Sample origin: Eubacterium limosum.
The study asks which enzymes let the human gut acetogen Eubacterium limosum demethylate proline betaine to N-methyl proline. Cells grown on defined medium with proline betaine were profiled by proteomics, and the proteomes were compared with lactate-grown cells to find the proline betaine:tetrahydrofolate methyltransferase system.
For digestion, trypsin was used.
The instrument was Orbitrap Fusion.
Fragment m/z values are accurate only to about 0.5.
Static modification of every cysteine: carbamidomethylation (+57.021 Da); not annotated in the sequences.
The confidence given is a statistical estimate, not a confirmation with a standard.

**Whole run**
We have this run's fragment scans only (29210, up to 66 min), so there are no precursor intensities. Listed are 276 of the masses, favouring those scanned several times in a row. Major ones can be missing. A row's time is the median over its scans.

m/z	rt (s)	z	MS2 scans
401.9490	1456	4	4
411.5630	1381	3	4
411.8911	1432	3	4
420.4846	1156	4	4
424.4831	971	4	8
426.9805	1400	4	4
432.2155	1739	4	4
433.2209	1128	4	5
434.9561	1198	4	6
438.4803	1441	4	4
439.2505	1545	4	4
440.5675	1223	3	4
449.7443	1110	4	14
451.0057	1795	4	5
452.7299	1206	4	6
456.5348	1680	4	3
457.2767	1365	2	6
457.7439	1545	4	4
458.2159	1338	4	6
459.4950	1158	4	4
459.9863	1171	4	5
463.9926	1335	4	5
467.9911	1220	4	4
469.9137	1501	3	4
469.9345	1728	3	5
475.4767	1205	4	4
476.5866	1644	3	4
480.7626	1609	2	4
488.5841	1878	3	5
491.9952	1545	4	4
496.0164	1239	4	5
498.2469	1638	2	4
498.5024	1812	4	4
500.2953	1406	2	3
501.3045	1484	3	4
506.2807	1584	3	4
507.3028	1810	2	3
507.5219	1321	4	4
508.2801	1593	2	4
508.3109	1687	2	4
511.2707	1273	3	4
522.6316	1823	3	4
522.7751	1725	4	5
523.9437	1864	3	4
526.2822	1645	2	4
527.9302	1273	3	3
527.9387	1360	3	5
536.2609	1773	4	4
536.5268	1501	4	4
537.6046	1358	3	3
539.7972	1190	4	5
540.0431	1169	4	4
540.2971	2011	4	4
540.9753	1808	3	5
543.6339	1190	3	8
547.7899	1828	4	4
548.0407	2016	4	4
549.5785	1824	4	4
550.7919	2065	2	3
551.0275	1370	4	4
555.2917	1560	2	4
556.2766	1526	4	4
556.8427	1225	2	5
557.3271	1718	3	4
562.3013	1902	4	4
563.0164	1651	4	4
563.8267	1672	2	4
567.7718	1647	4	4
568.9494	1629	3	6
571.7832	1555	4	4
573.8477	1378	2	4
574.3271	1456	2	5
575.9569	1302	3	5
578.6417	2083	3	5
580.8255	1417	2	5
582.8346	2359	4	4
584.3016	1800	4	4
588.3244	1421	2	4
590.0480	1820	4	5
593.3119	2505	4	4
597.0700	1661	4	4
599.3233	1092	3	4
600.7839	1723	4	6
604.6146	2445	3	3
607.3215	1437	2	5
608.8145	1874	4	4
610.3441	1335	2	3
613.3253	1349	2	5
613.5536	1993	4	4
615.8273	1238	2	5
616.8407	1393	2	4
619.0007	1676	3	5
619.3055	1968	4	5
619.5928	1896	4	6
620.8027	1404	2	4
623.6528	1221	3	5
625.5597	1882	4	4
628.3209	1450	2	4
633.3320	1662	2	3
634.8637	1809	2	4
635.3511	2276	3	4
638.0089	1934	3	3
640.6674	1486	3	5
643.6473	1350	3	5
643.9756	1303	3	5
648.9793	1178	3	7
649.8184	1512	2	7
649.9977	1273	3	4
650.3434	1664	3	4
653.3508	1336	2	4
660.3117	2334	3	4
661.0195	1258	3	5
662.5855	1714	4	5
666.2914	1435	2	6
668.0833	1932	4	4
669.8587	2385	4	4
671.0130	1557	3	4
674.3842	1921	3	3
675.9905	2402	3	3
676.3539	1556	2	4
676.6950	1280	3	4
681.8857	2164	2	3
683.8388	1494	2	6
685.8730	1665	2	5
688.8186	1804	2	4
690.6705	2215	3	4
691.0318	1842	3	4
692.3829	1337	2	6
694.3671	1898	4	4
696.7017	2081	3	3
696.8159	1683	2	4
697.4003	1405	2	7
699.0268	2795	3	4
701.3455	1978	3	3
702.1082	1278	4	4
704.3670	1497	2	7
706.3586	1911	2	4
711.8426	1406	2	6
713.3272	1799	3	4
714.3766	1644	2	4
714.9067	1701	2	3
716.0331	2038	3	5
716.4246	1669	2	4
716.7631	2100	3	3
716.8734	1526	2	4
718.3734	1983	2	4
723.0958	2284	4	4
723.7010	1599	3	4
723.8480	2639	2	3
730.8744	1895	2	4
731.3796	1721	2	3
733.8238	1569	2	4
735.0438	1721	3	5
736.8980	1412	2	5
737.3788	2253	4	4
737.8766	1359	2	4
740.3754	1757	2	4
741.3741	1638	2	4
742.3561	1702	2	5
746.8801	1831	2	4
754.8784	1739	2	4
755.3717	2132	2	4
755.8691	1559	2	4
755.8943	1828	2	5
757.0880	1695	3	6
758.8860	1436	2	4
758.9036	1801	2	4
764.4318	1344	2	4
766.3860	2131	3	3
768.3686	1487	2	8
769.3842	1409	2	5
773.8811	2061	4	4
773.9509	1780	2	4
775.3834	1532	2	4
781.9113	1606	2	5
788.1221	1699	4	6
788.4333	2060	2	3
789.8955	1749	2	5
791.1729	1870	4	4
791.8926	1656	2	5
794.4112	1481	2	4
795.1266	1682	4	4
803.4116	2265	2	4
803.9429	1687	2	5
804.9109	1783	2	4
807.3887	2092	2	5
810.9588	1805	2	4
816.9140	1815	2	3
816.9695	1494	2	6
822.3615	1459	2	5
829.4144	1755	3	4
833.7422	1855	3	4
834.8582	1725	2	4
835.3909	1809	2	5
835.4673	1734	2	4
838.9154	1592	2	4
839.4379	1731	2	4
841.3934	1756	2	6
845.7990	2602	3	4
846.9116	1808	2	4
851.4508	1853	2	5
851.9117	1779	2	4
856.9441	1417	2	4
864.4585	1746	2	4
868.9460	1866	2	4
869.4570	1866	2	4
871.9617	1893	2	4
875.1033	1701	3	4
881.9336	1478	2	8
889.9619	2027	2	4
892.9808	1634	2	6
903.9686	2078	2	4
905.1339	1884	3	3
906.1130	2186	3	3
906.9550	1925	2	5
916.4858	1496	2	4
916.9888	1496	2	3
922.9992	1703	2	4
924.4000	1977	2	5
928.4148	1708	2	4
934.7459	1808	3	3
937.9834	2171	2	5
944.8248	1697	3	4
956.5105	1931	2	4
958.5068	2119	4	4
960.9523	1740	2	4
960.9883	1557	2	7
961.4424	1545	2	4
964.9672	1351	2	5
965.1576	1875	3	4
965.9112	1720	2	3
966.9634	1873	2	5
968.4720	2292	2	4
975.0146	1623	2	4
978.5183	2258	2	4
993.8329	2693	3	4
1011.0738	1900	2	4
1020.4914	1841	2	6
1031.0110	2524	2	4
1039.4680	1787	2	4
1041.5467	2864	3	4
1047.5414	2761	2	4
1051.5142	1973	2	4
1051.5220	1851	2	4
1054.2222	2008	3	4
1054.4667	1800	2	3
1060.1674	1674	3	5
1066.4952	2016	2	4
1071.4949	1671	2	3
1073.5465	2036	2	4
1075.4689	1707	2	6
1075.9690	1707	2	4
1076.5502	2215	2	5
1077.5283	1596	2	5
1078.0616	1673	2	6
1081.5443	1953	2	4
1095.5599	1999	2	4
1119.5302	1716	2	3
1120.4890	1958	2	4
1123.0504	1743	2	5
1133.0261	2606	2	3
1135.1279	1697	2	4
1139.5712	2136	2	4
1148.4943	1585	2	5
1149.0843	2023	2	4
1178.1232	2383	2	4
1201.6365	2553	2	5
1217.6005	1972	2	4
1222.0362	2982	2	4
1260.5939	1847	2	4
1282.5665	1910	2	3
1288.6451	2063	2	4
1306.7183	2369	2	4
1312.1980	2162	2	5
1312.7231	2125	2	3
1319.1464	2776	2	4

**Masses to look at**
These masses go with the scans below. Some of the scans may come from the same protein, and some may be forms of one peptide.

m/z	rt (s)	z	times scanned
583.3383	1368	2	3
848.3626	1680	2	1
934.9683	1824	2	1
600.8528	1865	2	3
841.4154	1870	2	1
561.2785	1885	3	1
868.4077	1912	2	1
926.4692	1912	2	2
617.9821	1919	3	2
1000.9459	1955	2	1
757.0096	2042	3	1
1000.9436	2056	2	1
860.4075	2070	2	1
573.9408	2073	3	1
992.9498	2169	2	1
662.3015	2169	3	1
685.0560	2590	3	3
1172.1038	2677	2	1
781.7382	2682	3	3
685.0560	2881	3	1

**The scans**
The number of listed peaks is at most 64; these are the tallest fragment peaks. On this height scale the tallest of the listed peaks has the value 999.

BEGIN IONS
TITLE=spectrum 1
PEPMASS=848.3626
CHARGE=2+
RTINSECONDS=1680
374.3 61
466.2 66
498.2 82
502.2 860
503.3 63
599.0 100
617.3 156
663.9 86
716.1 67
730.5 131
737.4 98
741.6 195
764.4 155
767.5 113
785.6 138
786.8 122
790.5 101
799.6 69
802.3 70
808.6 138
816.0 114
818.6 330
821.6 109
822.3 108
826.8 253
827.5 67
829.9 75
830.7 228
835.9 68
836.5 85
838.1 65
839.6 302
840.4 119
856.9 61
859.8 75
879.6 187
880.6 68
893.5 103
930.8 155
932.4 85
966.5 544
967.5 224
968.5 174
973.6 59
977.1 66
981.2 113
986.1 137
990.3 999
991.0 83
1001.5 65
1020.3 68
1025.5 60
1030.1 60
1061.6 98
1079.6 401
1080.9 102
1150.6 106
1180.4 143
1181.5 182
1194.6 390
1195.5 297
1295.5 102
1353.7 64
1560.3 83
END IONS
Peptide call: VDEGN[Deamidated]TLSDFDPEEK
Chance of being right: 95%
Protein: Elongation factor G (fusA, A0AAC9QUZ2)
Peak identities: b5-H2O = 498.2 | y4 = 502.2 | y4 iso1 = 503.3 | b6 or y5 = 617.3 | b7 = 730.5 | y13^2 = 741.6 | y6 = 764.4 | b8-H2O = 799.6 | precursor-H2O^2 = 839.6 | y7 = 879.6 | y7 iso1 = 880.6 | b9 = 932.4 | y8 = 966.5 | y8 iso1 = 967.5 | b10-H2O or y9-H2O = 1061.6 | y9 = 1079.6 | y10 = 1180.4 | b11 = 1194.6 | b11 iso1 = 1195.5 | y11 = 1295.5

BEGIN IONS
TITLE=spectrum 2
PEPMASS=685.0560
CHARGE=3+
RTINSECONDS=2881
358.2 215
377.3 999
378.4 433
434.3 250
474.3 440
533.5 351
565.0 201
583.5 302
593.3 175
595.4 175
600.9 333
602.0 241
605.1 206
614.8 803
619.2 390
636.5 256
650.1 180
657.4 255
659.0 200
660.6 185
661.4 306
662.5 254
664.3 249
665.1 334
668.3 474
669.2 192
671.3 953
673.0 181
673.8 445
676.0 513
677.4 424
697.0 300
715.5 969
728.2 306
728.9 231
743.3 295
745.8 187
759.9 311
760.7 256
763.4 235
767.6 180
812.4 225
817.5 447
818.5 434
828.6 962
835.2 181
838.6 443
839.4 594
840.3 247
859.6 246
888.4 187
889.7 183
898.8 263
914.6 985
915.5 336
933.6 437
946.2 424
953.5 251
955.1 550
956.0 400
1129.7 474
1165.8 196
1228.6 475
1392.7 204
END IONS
Peptide call: VADAVVIVVDALAGVQVGTEK
Chance of being right: 90%
Protein: Elongation factor G (fusA, A0AAC9QUZ2)
Peak identities: y3 = 377.3 | y4 = 434.3 | y5 = 533.5 | b12^2 = 583.5 | b13^2 = 619.2 | y6 = 661.4 | b7 = 668.3 | b7 iso1 = 669.2 | b15^2 = 697.0 | b8 = 767.6 | y8 = 817.5 | b18^2 = 839.4 | y9 = 888.4 | b19^2 = 889.7 | b12 = 1165.8 | b15 = 1392.7

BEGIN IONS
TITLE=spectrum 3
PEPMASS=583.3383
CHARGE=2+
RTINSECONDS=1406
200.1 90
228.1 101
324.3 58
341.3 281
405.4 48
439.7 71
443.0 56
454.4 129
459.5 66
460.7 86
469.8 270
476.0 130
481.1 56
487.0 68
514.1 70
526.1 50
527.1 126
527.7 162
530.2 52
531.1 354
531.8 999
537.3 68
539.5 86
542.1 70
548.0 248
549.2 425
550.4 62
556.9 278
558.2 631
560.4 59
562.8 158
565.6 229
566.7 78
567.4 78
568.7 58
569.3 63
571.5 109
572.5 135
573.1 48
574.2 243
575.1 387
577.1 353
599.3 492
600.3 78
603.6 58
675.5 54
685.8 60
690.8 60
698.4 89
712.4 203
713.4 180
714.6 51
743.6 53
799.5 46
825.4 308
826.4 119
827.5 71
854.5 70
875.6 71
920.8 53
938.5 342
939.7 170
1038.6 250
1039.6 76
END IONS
Peptide call: NILLLGHGGSGK
Chance of being right: 99%
Protein: Elongation factor G (fusA, A0AAC9QUZ2)
Peak identities: a2 = 200.1 | b2 = 228.1 | b3-NH3 = 324.3 | b3 = 341.3 | b4 = 454.4 | y10^2 = 469.8 | b5 = 567.4 | precursor-H2O^2 = 574.2 | y7 = 599.3 | y7 iso1 = 600.3 | y8 = 712.4 | b7-H2O = 743.6 | y9 = 825.4 | y9 iso1 = 826.4 | b9 = 875.6 | y10 = 938.5 | y10 iso1 = 939.7

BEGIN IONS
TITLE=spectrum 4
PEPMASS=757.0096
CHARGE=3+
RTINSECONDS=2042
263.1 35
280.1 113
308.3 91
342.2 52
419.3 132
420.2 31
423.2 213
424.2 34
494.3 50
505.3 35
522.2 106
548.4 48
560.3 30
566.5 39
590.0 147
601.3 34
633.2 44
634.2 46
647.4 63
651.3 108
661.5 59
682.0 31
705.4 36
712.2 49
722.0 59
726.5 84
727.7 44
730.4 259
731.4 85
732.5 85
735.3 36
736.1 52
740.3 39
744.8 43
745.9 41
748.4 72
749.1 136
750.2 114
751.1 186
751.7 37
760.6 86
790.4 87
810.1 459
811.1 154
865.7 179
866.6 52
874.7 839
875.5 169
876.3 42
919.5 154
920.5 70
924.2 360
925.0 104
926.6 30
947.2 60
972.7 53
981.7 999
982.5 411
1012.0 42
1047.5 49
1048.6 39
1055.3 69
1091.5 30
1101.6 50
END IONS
Peptide call: CFDVEVPEDMKEELEPFR
Chance of being right: 99%
Protein: Elongation factor G (fusA, A0AAC9QUZ2)
Peak identities: a2 = 280.1 | b2 = 308.3 | y3 = 419.3 | y3 iso1 = 420.2 | b3 = 423.2 | b3 iso1 = 424.2 | a4 = 494.3 | b4 = 522.2 | y4 = 548.4 | y9^2 = 590.0 | b5-H2O = 633.2 | y10^2 = 647.4 | b5 = 651.3 | y5 = 661.5 | b12^2 = 740.3 | precursor-H2O^3 = 751.1 | y12^2 = 760.6 | y6 = 790.4 | y13^2 = 810.1 | y14^2 = 874.7 | y7 = 919.5 | y7 iso1 = 920.5 | y15^2 = 924.2 | y16^2 = 981.7 | y8 = 1047.5 | y8 iso1 = 1048.6 | b9 = 1091.5

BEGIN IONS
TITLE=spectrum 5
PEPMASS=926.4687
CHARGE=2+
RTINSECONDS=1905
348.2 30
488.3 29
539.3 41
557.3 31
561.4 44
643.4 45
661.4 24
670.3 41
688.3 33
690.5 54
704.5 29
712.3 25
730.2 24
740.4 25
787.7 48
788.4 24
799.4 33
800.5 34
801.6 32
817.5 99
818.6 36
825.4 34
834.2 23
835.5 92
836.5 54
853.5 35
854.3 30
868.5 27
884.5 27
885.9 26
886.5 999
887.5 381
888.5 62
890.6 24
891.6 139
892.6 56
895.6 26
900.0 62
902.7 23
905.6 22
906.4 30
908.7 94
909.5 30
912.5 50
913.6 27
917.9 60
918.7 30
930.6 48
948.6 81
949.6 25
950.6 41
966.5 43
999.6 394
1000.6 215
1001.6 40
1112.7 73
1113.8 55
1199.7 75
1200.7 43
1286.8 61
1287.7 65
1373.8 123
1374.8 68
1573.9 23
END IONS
Peptide call: MFSISSSIIPVEYGGHK
Chance of being right: 99%
Protein: Elongation factor G (fusA, A0AAC9QUZ2)
Peak identities: b3-H2O = 348.2 | y5 = 561.4 | y6 = 690.5 | b7 = 740.4 | y15^2 = 787.7 | b8-H2O = 835.5 | b8-H2O iso1 = 836.5 | b8 = 853.5 | y8-H2O = 868.5 | y8 = 886.5 | y8 iso1 = 887.5 | b9-H2O = 948.6 | b9-H2O iso1 = 949.6 | b9 = 966.5 | y9 = 999.6 | y9 iso1 = 1000.6 | y10 = 1112.7 | y10 iso1 = 1113.8 | y11 = 1199.7 | y11 iso1 = 1200.7 | y12 = 1286.8 | y13 = 1373.8 | y13 iso1 = 1374.8 | y15 = 1573.9

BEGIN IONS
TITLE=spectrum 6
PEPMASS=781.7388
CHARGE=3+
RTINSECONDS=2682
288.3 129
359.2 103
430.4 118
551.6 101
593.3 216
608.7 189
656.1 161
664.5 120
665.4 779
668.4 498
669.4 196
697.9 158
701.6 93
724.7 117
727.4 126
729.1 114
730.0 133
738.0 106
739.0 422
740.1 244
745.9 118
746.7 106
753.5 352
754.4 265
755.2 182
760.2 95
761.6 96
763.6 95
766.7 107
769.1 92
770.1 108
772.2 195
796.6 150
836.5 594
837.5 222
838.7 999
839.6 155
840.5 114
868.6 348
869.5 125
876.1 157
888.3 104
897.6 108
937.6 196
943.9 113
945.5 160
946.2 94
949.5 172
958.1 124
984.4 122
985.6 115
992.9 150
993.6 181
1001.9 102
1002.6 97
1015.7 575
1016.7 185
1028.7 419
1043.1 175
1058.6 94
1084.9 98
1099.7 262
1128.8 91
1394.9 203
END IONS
Peptide call: INIIDVPGYFDFIGDAYAALR
Chance of being right: 99%
Protein: Elongation factor G (fusA, A0AAC9QUZ2)
Peak identities: y2 = 288.3 | y3 = 359.2 | y4 = 430.4 | y5 = 593.3 | y6 = 664.5 | b6 = 668.4 | b6 iso1 = 669.4 | b12^2 = 697.9 | y13^2 = 761.6 | y8 = 836.5 | y8 iso1 = 837.5 | y15^2 = 838.7 | b16^2 = 876.1 | y17^2 = 945.5 | y9 = 949.5 | b18^2 or y18-H2O^2 = 992.9 | y18^2 = 1001.9 | b19^2 = 1028.7 | y19^2 = 1058.6

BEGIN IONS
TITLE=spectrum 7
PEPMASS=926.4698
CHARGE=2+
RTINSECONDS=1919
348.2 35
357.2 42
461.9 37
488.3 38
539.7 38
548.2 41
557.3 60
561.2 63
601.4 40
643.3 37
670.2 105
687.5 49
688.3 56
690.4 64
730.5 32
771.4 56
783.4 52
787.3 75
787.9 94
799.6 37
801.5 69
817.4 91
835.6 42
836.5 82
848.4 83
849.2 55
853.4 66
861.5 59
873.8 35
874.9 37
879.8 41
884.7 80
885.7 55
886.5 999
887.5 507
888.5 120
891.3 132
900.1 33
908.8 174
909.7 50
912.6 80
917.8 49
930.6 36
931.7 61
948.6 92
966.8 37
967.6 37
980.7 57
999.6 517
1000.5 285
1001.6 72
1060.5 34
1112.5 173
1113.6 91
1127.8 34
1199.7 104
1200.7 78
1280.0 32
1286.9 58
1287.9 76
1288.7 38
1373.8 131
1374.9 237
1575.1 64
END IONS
Same precursor as scan 5 and at about the same time. The peaks in common include scan 5's b8, y6, y8, y9, y10, y11 and y13.
Peptide call: MFSISSSIIPVEYGGHK
Chance of being right: 99%
Protein: Elongation factor G (fusA, A0AAC9QUZ2)
Peak identities: b3-H2O = 348.2 | b5-H2O = 548.2 | y13^2 = 687.5 | y6 = 690.4 | y7-H2O = 771.4 | b8-H2O = 835.6 | b8-NH3 = 836.5 | b8 = 853.4 | y8 = 886.5 | y8 iso1 = 887.5 | b9-H2O = 948.6 | y9 = 999.6 | y9 iso1 = 1000.5 | y10 = 1112.5 | y10 iso1 = 1113.6 | y11 = 1199.7 | y11 iso1 = 1200.7 | y13 = 1373.8

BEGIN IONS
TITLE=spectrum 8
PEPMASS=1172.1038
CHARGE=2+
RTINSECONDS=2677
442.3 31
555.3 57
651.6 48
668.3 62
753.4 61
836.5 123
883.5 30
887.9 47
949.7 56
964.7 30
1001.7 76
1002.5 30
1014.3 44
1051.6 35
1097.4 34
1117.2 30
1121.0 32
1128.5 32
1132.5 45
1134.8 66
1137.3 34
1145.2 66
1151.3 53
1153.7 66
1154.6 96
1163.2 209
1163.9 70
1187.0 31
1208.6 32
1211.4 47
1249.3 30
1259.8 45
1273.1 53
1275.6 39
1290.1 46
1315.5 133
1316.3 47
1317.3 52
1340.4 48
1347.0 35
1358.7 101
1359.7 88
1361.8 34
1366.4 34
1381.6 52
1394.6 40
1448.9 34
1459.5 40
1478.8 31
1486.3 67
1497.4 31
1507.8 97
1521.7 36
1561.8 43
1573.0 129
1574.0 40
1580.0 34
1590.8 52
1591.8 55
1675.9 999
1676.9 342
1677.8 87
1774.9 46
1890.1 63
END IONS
The same neutral mass as scan 6, at another charge and at about the same time. The peaks in common include that scan's b6, y8 and y9.
Peptide call: INIIDVPGYFDFIGDAYAALR
Chance of being right: 90%
Protein: Elongation factor G (fusA, A0AAC9QUZ2)
Peak identities: b6-NH3 = 651.6 | b6 = 668.3 | y8 = 836.5 | y9 = 949.7 | b10 = 1132.5 | precursor-H2O^2 = 1163.2 | y12 = 1358.7 | y12 iso1 = 1359.7 | b12 = 1394.6 | b13 = 1507.8 | y13 = 1521.7 | y14-NH3 = 1561.8 | y15 = 1675.9 | y15 iso1 = 1676.9 | y16 = 1774.9 | y17 = 1890.1

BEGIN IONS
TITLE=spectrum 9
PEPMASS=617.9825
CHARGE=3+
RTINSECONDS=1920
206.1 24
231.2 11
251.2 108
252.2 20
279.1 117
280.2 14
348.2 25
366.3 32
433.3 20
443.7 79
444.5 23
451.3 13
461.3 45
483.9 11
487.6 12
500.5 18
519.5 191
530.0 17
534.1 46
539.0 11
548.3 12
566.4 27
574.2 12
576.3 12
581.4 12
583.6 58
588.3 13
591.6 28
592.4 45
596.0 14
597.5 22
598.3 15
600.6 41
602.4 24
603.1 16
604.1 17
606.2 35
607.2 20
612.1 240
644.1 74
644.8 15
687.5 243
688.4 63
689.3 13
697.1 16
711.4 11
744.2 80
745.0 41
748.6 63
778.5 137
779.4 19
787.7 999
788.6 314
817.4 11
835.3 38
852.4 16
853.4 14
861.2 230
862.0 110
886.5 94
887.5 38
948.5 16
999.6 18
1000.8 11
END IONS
Peptide call: MFSISSSIIPVEYGGHK
Chance of being right: 99%
Protein: Elongation factor G (fusA, A0AAC9QUZ2)
Peak identities: a2 = 251.2 | b2 = 279.1 | b3-H2O = 348.2 | b3 = 366.3 | y8^2 = 443.7 | b4-H2O = 461.3 | y15-H2O^3 = 519.5 | b5 = 566.4 | y11^2 = 600.6 | precursor-H2O^3 = 612.1 | y12^2 = 644.1 | y13^2 = 687.5 | y14^2 = 744.2 | y15-H2O^2 = 778.5 | y15^2 = 787.7 | b8-H2O = 835.3 | y16^2 = 861.2 | y8 = 886.5 | y8 iso1 = 887.5

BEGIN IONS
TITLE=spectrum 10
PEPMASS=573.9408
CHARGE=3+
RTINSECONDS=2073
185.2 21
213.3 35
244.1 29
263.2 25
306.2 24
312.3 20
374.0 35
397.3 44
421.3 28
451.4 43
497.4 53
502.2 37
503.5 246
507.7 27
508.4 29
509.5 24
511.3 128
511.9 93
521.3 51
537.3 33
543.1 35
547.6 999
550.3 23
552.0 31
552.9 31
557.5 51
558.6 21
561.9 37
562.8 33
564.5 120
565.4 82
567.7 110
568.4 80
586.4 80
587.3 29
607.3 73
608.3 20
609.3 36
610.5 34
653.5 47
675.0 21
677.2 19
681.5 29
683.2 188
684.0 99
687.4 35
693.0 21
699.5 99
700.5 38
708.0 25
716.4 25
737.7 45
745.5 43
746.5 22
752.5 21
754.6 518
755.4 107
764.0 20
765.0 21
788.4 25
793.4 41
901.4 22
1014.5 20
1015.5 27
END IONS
Peptide call: VIPFELPMGEGEDMR
Chance of being right: 99%
Protein: Elongation factor G (fusA, A0AAC9QUZ2)
Peak identities: a2 = 185.2 | b2 = 213.3 | y2 = 306.2 | y7^2 = 397.3 | y3 = 421.3 | y9^2 = 511.3 | y4 = 550.3 | y10^2 = 567.7 | b5 = 586.4 | b5 iso1 = 587.3 | y5 = 607.3 | y5 iso1 = 608.3 | b6-H2O = 681.5 | b6 = 699.5 | b6 iso1 = 700.5 | y13^2 = 754.6 | y7 = 793.4

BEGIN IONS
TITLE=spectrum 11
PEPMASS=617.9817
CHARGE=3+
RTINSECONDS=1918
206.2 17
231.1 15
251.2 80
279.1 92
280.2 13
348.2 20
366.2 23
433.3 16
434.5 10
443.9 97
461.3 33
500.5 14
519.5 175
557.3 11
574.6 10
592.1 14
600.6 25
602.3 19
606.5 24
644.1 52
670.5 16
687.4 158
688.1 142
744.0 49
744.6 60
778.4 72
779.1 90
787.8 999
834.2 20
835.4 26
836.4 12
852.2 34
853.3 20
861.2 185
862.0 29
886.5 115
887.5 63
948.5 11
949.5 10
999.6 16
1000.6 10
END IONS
The same neutral mass as scan 5, at another charge and at about the same time. Recurring here: scan 5's y8, y9 and y15^2.
Peptide call: MFSISSSIIPVEYGGHK
Chance of being right: 99%
Protein: Elongation factor G (fusA, A0AAC9QUZ2)
Peak identities: a2 = 251.2 | b2 = 279.1 | b3 = 366.2 | y8^2 = 443.9 | b4-H2O = 461.3 | y15-H2O^3 = 519.5 | y11^2 = 600.6 | y12^2 = 644.1 | y13^2 = 687.4 | y14^2 = 744.0 | y15-H2O^2 = 778.4 | y15^2 = 787.8 | b8-H2O = 835.4 | b8-H2O iso1 = 836.4 | y16^2 = 861.2 | y8 = 886.5 | y8 iso1 = 887.5 | y9 = 999.6 | y9 iso1 = 1000.6

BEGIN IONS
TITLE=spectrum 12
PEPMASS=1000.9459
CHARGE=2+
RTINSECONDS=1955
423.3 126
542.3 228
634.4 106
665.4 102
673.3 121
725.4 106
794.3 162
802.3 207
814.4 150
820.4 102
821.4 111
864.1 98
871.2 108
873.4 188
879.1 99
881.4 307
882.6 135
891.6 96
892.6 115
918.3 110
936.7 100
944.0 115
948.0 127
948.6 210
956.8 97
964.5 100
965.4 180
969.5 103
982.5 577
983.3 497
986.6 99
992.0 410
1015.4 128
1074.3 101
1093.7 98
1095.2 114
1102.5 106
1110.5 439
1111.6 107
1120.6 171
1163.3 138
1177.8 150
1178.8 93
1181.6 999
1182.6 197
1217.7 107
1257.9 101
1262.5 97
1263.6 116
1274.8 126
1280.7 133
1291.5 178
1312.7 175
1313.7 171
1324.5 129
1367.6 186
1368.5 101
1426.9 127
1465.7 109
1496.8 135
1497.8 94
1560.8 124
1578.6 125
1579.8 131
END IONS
Peptide call: EMIMESVAQTSEELM[Oxidation]EK
Chance of being right: 99%
Protein: Elongation factor G (fusA, A0AAC9QUZ2)
Peak identities: y3 = 423.3 | b5 = 634.4 | y5 = 665.4 | y6 = 794.3 | b7-H2O = 802.3 | y14^2 = 814.4 | b7 = 820.4 | y15^2 = 871.2 | b8-H2O = 873.4 | y7 = 881.4 | y7 iso1 = 882.6 | b8 = 891.6 | y16^2 = 936.7 | y8-H2O = 964.5 | y8-NH3 = 965.4 | y8 = 982.5 | precursor-H2O^2 = 992.0 | b10-H2O = 1102.5 | y9 = 1110.5 | y9 iso1 = 1111.6 | b10 = 1120.6 | y10 = 1181.6 | y10 iso1 = 1182.6 | y11-NH3 = 1263.6 | y11 = 1280.7 | y12 = 1367.6 | y12 iso1 = 1368.5 | b13 = 1465.7 | y13 = 1496.8 | y13 iso1 = 1497.8 | b14-H2O = 1560.8 | b14 = 1578.6

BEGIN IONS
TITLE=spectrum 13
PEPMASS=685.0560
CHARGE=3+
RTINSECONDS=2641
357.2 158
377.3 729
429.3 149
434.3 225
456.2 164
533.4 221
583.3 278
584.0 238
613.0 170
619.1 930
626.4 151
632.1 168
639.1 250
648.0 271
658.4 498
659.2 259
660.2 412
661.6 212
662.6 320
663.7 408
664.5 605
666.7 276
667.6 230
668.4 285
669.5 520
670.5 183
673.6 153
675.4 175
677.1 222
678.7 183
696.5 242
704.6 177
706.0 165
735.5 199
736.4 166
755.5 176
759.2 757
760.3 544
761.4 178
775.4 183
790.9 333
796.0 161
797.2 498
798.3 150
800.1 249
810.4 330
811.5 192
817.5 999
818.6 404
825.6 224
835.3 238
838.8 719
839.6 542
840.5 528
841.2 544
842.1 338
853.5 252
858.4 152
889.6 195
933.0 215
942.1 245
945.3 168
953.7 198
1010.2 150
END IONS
The same precursor as scan 2, but 4 min earlier. Recurring here: that scan's b7, b12^2, b13^2, b19^2, y3, y4, y5 and y8.
Peptide call: VADAVVIVVDALAGVQVGTEK
Chance of being right: 99%
Protein: Elongation factor G (fusA, A0AAC9QUZ2)
Peak identities: b4 = 357.2 | y3 = 377.3 | y4 = 434.3 | b5 = 456.2 | y5 = 533.4 | b12^2 = 583.3 | b13^2 = 619.1 | b7 = 668.4 | b17^2 = 810.4 | y8 = 817.5 | y8 iso1 = 818.6 | b18^2 = 838.8 | b19^2 = 889.6 | y19^2 = 942.1

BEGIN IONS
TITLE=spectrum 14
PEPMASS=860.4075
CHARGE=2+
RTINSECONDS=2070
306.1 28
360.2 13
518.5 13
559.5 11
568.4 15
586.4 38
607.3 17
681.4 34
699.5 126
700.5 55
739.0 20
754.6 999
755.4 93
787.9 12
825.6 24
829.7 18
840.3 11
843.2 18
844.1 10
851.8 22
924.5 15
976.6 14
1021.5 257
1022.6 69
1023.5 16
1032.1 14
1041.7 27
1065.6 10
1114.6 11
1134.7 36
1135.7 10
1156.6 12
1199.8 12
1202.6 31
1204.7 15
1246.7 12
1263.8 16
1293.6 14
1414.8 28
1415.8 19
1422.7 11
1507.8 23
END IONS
Same neutral mass as scan 10, at another charge and at about the same time. Shared peaks include scan 10's b5, b6, y2 and y13^2.
Peptide call: VIPFELPMGEGEDMR
Chance of being right: 99%
Protein: Elongation factor G (fusA, A0AAC9QUZ2)
Peak identities: y2 = 306.1 | b5 = 586.4 | b6-H2O = 681.4 | b6 = 699.5 | b6 iso1 = 700.5 | y13^2 = 754.6 | precursor-H2O^2 = 851.8 | y9 = 1021.5 | y9 iso1 = 1022.6 | y10 = 1134.7 | y10 iso1 = 1135.7 | b13 = 1414.8 | b13 iso1 = 1415.8 | y13 = 1507.8

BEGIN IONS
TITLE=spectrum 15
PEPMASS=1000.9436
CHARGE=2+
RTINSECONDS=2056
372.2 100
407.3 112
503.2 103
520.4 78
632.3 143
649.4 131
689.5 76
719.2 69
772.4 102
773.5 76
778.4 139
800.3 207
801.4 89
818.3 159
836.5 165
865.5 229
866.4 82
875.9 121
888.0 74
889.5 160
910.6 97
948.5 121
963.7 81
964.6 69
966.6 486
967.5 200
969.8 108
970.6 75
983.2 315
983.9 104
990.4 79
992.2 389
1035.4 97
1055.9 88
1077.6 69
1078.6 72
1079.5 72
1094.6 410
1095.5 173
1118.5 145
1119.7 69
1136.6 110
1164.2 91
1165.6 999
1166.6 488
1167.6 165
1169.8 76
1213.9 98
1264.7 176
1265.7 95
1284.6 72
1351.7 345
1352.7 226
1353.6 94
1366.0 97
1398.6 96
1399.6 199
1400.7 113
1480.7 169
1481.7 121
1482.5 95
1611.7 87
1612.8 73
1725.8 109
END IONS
Peptide call: EM[Oxidation]IMESVAQTSEELMEK
Chance of being right: 95%
Protein: Elongation factor G (fusA, A0AAC9QUZ2)
Peak identities: b3-H2O = 372.2 | y3 = 407.3 | b4-H2O = 503.2 | y4 = 520.4 | b5-H2O or y5-NH3 = 632.3 | y5 = 649.4 | b6-H2O = 719.2 | y6 = 778.4 | b7-H2O = 818.3 | b7 = 836.5 | y7 = 865.5 | y7 iso1 = 866.4 | b8-H2O = 889.5 | y8-H2O = 948.5 | y8 = 966.6 | y8 iso1 = 967.5 | precursor-H2O^2 = 992.2 | y9-NH3 = 1077.6 | y9 = 1094.6 | y9 iso1 = 1095.5 | b10-H2O = 1118.5 | b10 = 1136.6 | y10 = 1165.6 | y10 iso1 = 1166.6 | y11 = 1264.7 | y11 iso1 = 1265.7 | y12 = 1351.7 | y13 = 1480.7 | b13 = 1481.7 | b13 iso1 = 1482.5 | y14 = 1611.7 | y14 iso1 = 1612.8 | b15 = 1725.8

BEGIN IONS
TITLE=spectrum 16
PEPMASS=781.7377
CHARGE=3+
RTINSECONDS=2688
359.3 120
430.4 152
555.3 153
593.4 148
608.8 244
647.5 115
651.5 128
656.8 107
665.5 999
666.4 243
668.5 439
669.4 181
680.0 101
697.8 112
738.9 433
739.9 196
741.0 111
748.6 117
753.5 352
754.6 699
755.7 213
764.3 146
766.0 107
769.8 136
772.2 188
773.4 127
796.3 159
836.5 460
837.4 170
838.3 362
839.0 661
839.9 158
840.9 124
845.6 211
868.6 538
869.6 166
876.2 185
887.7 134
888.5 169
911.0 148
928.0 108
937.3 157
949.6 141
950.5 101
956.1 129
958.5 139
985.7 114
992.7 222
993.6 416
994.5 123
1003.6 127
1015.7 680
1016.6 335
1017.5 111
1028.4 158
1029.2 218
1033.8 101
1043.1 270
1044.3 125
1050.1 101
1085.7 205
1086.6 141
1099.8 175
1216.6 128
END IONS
Same neutral mass as scan 8, in a different charge state and at about the same time. The peaks in common include scan 8's b6, y8 and y9.
Peptide call: INIIDVPGYFDFIGDAYAALR
Chance of being right: 90%
Protein: Elongation factor G (fusA, A0AAC9QUZ2)
Peak identities: y3 = 359.3 | y4 = 430.4 | y5 = 593.4 | b6 = 668.5 | b6 iso1 = 669.4 | y12^2 = 680.0 | b12^2 = 697.8 | b13^2 = 754.6 | y8 = 836.5 | y8 iso1 = 837.4 | y15^2 = 838.3 | b16^2 = 876.2 | y9 = 949.6 | y9 iso1 = 950.5 | b9 = 985.7

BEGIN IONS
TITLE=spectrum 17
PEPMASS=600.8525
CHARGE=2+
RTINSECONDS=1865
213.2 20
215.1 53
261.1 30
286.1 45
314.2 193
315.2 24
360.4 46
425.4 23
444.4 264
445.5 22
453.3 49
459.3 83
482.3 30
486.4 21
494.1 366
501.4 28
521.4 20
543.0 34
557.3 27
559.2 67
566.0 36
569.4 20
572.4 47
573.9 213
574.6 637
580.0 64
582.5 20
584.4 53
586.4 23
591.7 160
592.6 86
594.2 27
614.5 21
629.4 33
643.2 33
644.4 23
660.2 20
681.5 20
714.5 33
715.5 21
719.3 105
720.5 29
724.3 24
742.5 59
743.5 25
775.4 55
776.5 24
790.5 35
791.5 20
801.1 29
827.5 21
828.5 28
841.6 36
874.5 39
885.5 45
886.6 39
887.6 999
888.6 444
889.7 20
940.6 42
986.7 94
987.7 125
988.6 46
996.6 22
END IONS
Peptide call: VDVPAFIVVNK
Chance of being right: 99%
Protein: Elongation factor G (fusA, A0AAC9QUZ2)
Peak identities: b2 = 215.1 | y2 = 261.1 | a3 = 286.1 | b3 = 314.2 | y8^2 = 444.4 | y4 = 459.3 | b5 = 482.3 | y9^2 = 494.1 | y5 = 572.4 | precursor-H2O^2 = 591.7 | b6 = 629.4 | a7 = 714.5 | y6 = 719.3 | y6 iso1 = 720.5 | b7 = 742.5 | b7 iso1 = 743.5 | y7 = 790.5 | y7 iso1 = 791.5 | b8 = 841.6 | y8 = 887.6 | y8 iso1 = 888.6 | b9 = 940.6 | y9 = 986.7

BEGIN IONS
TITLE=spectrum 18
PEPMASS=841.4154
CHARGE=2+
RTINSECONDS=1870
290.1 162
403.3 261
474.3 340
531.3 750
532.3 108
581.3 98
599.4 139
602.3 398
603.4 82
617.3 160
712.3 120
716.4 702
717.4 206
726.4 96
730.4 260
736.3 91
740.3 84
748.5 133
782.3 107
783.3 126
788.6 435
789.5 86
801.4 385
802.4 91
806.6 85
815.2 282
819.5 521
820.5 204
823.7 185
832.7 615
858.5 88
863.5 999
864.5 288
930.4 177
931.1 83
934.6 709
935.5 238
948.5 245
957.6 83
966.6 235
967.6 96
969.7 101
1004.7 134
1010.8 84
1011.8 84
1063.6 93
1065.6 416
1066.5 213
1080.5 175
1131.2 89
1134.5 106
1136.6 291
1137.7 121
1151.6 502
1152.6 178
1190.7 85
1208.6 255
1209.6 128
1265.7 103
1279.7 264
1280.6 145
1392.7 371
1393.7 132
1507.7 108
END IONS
Peptide call: TTLTEAMAFNAGAIDR
Chance of being right: 99%
Protein: Elongation factor G (fusA, A0AAC9QUZ2)
Peak identities: y2 = 290.1 | y3 = 403.3 | y4 = 474.3 | y5 = 531.3 | y5 iso1 = 532.3 | b6-H2O = 599.4 | y6 = 602.3 | y6 iso1 = 603.4 | b6 = 617.3 | y7 = 716.4 | y7 iso1 = 717.4 | b7-H2O = 730.4 | b7 = 748.5 | b8-H2O = 801.4 | b8-H2O iso1 = 802.4 | b8 = 819.5 | b8 iso1 = 820.5 | precursor-H2O^2 = 832.7 | y8 = 863.5 | y8 iso1 = 864.5 | y9 = 934.6 | y9 iso1 = 935.5 | b9-H2O = 948.5 | b9 = 966.6 | b9 iso1 = 967.6 | b10-NH3 = 1063.6 | y10 = 1065.6 | y10 iso1 = 1066.5 | b10 = 1080.5 | b11-NH3 = 1134.5 | y11 = 1136.6 | y11 iso1 = 1137.7 | b11 = 1151.6 | b11 iso1 = 1152.6 | b12-H2O = 1190.7 | b12 = 1208.6 | b12 iso1 = 1209.6 | y12 = 1265.7 | b13 = 1279.7 | b13 iso1 = 1280.6 | b14 = 1392.7 | b14 iso1 = 1393.7 | b15 = 1507.7

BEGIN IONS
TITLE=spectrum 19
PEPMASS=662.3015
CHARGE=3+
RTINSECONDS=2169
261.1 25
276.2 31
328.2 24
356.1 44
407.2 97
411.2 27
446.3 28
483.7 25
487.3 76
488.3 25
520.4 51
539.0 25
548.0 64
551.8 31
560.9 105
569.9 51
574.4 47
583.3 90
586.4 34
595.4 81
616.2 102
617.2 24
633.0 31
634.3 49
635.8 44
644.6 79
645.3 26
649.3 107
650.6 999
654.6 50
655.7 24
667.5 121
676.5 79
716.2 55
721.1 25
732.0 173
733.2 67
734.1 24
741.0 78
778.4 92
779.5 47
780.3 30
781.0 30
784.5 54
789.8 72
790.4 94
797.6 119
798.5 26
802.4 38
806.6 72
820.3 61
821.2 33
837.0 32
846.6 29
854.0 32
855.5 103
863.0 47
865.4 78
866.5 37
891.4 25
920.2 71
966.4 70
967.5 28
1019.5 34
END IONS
Relative to scan 15, this peptide measures about 15.99 Da lighter. Recurring here: scan 15's y3, y5, y6, y7 and y8. Shifted by that mass: that scan's b7 to 820.3.
Peptide call: EMIMESVAQTSEELMEK
Chance of being right: 99%
Protein: Elongation factor G (fusA, A0AAC9QUZ2)
Peak identities: b2 = 261.1 | y2 = 276.2 | b3-H2O = 356.1 | y3 = 407.2 | b10^2 = 560.9 | y10^2 = 583.3 | b11-H2O^2 = 595.4 | b5-H2O = 616.2 | b5-H2O iso1 = 617.2 | b5 = 634.3 | y5 = 649.3 | y12-H2O^2 = 667.5 | y12^2 = 676.5 | y13-H2O^2 = 732.0 | y13^2 = 741.0 | y6 = 778.4 | y6 iso1 = 779.5 | y14-H2O^2 = 797.6 | b7-H2O = 802.4 | b7 = 820.3 | b7 iso1 = 821.2 | b15^2 = 855.5 | y15^2 = 863.0 | y7 = 865.4 | y7 iso1 = 866.5 | b8 = 891.4 | y8 = 966.4 | y8 iso1 = 967.5 | b9 = 1019.5

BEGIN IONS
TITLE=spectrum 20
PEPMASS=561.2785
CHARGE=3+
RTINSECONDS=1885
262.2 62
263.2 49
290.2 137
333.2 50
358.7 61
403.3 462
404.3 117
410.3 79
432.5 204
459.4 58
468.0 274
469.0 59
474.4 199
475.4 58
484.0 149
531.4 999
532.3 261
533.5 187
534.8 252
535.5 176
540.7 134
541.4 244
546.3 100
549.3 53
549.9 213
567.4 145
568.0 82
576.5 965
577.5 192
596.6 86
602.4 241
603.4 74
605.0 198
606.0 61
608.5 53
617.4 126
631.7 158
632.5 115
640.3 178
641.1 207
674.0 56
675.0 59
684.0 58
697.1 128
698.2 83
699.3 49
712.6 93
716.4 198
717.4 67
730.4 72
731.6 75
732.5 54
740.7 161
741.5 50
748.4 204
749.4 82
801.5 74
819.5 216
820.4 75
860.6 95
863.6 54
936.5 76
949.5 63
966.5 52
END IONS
Same neutral mass as scan 18, at another charge and at about the same time. Recurring here: scan 18's b9, y2, y3, y4, y5, y6, y7 and y8.
Peptide call: TTLTEAMAFNAGAIDR
Chance of being right: 99%
Protein: Elongation factor G (fusA, A0AAC9QUZ2)
Peak identities: y2 = 290.2 | y7^2 = 358.7 | y3 = 403.3 | y3 iso1 = 404.3 | b8^2 = 410.3 | y8^2 = 432.5 | y9^2 = 468.0 | y4 = 474.4 | y4 iso1 = 475.4 | b9^2 = 484.0 | y5 = 531.4 | y5 iso1 = 532.3 | b5 = 546.3 | b11-H2O^2 = 567.4 | b11^2 = 576.5 | y6 = 602.4 | y6 iso1 = 603.4 | b12^2 = 605.0 | b6 = 617.4 | b13^2 = 640.3 | y13^2 = 684.0 | b14^2 = 697.1 | y7 = 716.4 | y7 iso1 = 717.4 | b7-H2O = 730.4 | y14^2 = 740.7 | b7 = 748.4 | b7 iso1 = 749.4 | b8-H2O = 801.5 | b8 = 819.5 | b8 iso1 = 820.4 | y8 = 863.6 | b9 = 966.5

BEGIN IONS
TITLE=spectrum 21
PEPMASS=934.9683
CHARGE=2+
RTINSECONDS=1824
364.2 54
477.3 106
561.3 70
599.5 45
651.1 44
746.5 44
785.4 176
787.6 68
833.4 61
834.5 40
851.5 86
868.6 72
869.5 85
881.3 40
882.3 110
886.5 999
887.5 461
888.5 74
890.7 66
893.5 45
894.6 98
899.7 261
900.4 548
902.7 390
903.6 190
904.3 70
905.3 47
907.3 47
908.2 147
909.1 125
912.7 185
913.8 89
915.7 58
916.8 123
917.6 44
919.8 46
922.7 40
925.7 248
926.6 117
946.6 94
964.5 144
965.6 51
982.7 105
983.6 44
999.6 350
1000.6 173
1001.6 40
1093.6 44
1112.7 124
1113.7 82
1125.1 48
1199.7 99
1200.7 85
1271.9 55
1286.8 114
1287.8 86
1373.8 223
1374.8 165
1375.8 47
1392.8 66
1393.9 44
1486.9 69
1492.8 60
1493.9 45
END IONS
Peptide call: M[Oxidation]FSISSSIIPVEYGGHK as its M+1 isotope
Chance of being right: 99%
Protein: Elongation factor G (fusA, A0AAC9QUZ2)
Peak identities: b3-H2O = 364.2 | b4-H2O = 477.3 | y5 = 561.3 | y15^2 = 787.6 | b8-H2O = 851.5 | y8-H2O = 868.6 | b8 = 869.5 | y8 = 886.5 | y8 iso1 = 887.5 | precursor-H2O^2 = 925.7 | b9-H2O = 964.5 | b9-H2O iso1 = 965.6 | y9 = 999.6 | y9 iso1 = 1000.6 | y10 = 1112.7 | y10 iso1 = 1113.7 | y11 = 1199.7 | y11 iso1 = 1200.7 | y12 = 1286.8 | y12 iso1 = 1287.8 | y13 = 1373.8 | y13 iso1 = 1374.8 | y14 = 1486.9

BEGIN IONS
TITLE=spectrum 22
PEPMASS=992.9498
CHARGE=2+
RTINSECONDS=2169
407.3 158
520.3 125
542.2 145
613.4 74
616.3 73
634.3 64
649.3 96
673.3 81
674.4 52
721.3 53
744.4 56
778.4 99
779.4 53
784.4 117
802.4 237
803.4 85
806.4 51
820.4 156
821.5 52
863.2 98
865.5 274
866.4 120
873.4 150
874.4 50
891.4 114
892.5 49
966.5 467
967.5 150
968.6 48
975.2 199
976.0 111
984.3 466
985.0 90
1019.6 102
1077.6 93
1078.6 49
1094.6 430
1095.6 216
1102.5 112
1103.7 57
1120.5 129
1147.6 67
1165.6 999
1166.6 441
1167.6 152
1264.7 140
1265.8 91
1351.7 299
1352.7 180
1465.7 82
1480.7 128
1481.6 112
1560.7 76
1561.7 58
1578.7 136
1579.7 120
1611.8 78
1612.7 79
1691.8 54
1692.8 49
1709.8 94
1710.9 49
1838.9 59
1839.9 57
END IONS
The same neutral mass as scan 19, in a different charge state and at about the same time. Recurring here: that scan's b8, b9, y3, y5, y6, y7, y8 and y15^2.
Peptide call: EMIMESVAQTSEELMEK
Chance of being right: 99%
Protein: Elongation factor G (fusA, A0AAC9QUZ2)
Peak identities: y3 = 407.3 | y4 = 520.3 | b5-H2O = 616.3 | b5 = 634.3 | y5 = 649.3 | b6 = 721.3 | y6 = 778.4 | y6 iso1 = 779.4 | b7-H2O = 802.4 | b7-H2O iso1 = 803.4 | y14^2 = 806.4 | b7 = 820.4 | b7 iso1 = 821.5 | y15^2 = 863.2 | y7 = 865.5 | y7 iso1 = 866.4 | b8-H2O = 873.4 | b8-H2O iso1 = 874.4 | b8 = 891.4 | b8 iso1 = 892.5 | y8 = 966.5 | y8 iso1 = 967.5 | precursor-H2O^2 = 984.3 | b9 = 1019.6 | y9-NH3 = 1077.6 | y9-NH3 iso1 = 1078.6 | y9 = 1094.6 | y9 iso1 = 1095.6 | b10-H2O = 1102.5 | b10 = 1120.5 | y10-H2O = 1147.6 | y10 = 1165.6 | y10 iso1 = 1166.6 | y11 = 1264.7 | y11 iso1 = 1265.8 | y12 = 1351.7 | y12 iso1 = 1352.7 | b13 = 1465.7 | y13 = 1480.7 | y13 iso1 = 1481.6 | b14-H2O = 1560.7 | b14 = 1578.7 | b14 iso1 = 1579.7 | y14 = 1611.8 | y14 iso1 = 1612.7 | b15-H2O = 1691.8 | b15 = 1709.8 | b15 iso1 = 1710.9

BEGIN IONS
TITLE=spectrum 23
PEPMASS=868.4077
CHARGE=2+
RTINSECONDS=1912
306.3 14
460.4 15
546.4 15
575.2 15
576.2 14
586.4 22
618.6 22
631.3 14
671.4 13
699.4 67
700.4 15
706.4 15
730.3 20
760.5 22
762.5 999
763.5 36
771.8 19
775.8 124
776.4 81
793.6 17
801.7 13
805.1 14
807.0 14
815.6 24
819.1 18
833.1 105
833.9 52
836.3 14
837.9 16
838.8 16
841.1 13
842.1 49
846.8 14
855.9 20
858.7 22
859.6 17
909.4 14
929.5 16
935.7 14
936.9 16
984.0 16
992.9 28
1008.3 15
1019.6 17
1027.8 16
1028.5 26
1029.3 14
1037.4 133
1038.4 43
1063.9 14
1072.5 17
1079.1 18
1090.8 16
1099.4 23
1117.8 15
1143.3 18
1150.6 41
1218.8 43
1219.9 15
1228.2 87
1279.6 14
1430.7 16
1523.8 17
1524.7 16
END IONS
Against scan 10, the neutral mass is about 16.00 Da heavier. The peaks in common include that scan's b5 and b6. Moved by the same mass, divided by the ion's charge: that scan's y13^2 to 762.5.
Peptide call: VIPFELPM[Oxidation]GEGEDMR
Chance of being right: 95%
Protein: Elongation factor G (fusA, A0AAC9QUZ2)
Peak identities: b5 = 586.4 | b6 = 699.4 | b6 iso1 = 700.4 | y13^2 = 762.5 | y7-NH3 = 776.4 | y9 = 1037.4 | y9 iso1 = 1038.4 | y10 = 1150.6

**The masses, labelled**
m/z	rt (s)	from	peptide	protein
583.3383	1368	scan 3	NILLLGHGGSGK	fusA
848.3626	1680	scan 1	VDEGN[Deamidated]TLSDFDPEEK	fusA
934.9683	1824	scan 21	M[Oxidation]FSISSSIIPVEYGGHK as its M+1 isotope	fusA
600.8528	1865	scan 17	VDVPAFIVVNK	fusA
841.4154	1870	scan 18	TTLTEAMAFNAGAIDR	fusA
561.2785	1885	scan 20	TTLTEAMAFNAGAIDR	fusA
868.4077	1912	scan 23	VIPFELPM[Oxidation]GEGEDMR	fusA
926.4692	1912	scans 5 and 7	MFSISSSIIPVEYGGHK	fusA
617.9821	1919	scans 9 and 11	MFSISSSIIPVEYGGHK	fusA
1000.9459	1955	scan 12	EMIMESVAQTSEELM[Oxidation]EK	fusA
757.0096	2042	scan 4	CFDVEVPEDMKEELEPFR	fusA
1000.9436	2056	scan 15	EM[Oxidation]IMESVAQTSEELMEK	fusA
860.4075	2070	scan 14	VIPFELPMGEGEDMR	fusA
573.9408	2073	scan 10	VIPFELPMGEGEDMR	fusA
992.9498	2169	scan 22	EMIMESVAQTSEELMEK	fusA
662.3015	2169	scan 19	EMIMESVAQTSEELMEK	fusA
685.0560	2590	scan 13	VADAVVIVVDALAGVQVGTEK	fusA
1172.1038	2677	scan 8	INIIDVPGYFDFIGDAYAALR	fusA
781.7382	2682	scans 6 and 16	INIIDVPGYFDFIGDAYAALR	fusA
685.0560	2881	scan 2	VADAVVIVVDALAGVQVGTEK	fusA

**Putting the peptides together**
- Scans 1, 2, 3, 4, 5, 6, 7, 8, 9, 10, 11, 12, 13, 14, 15, 16, 17, 18, 19, 20, 21, 22 and 23: 10 peptides of Elongation factor G (fusA, A0AAC9QUZ2). These scans cover residues 11-38, 42-56, 59-117, 125-135, 158-172 and 190-224 of its 694 residues.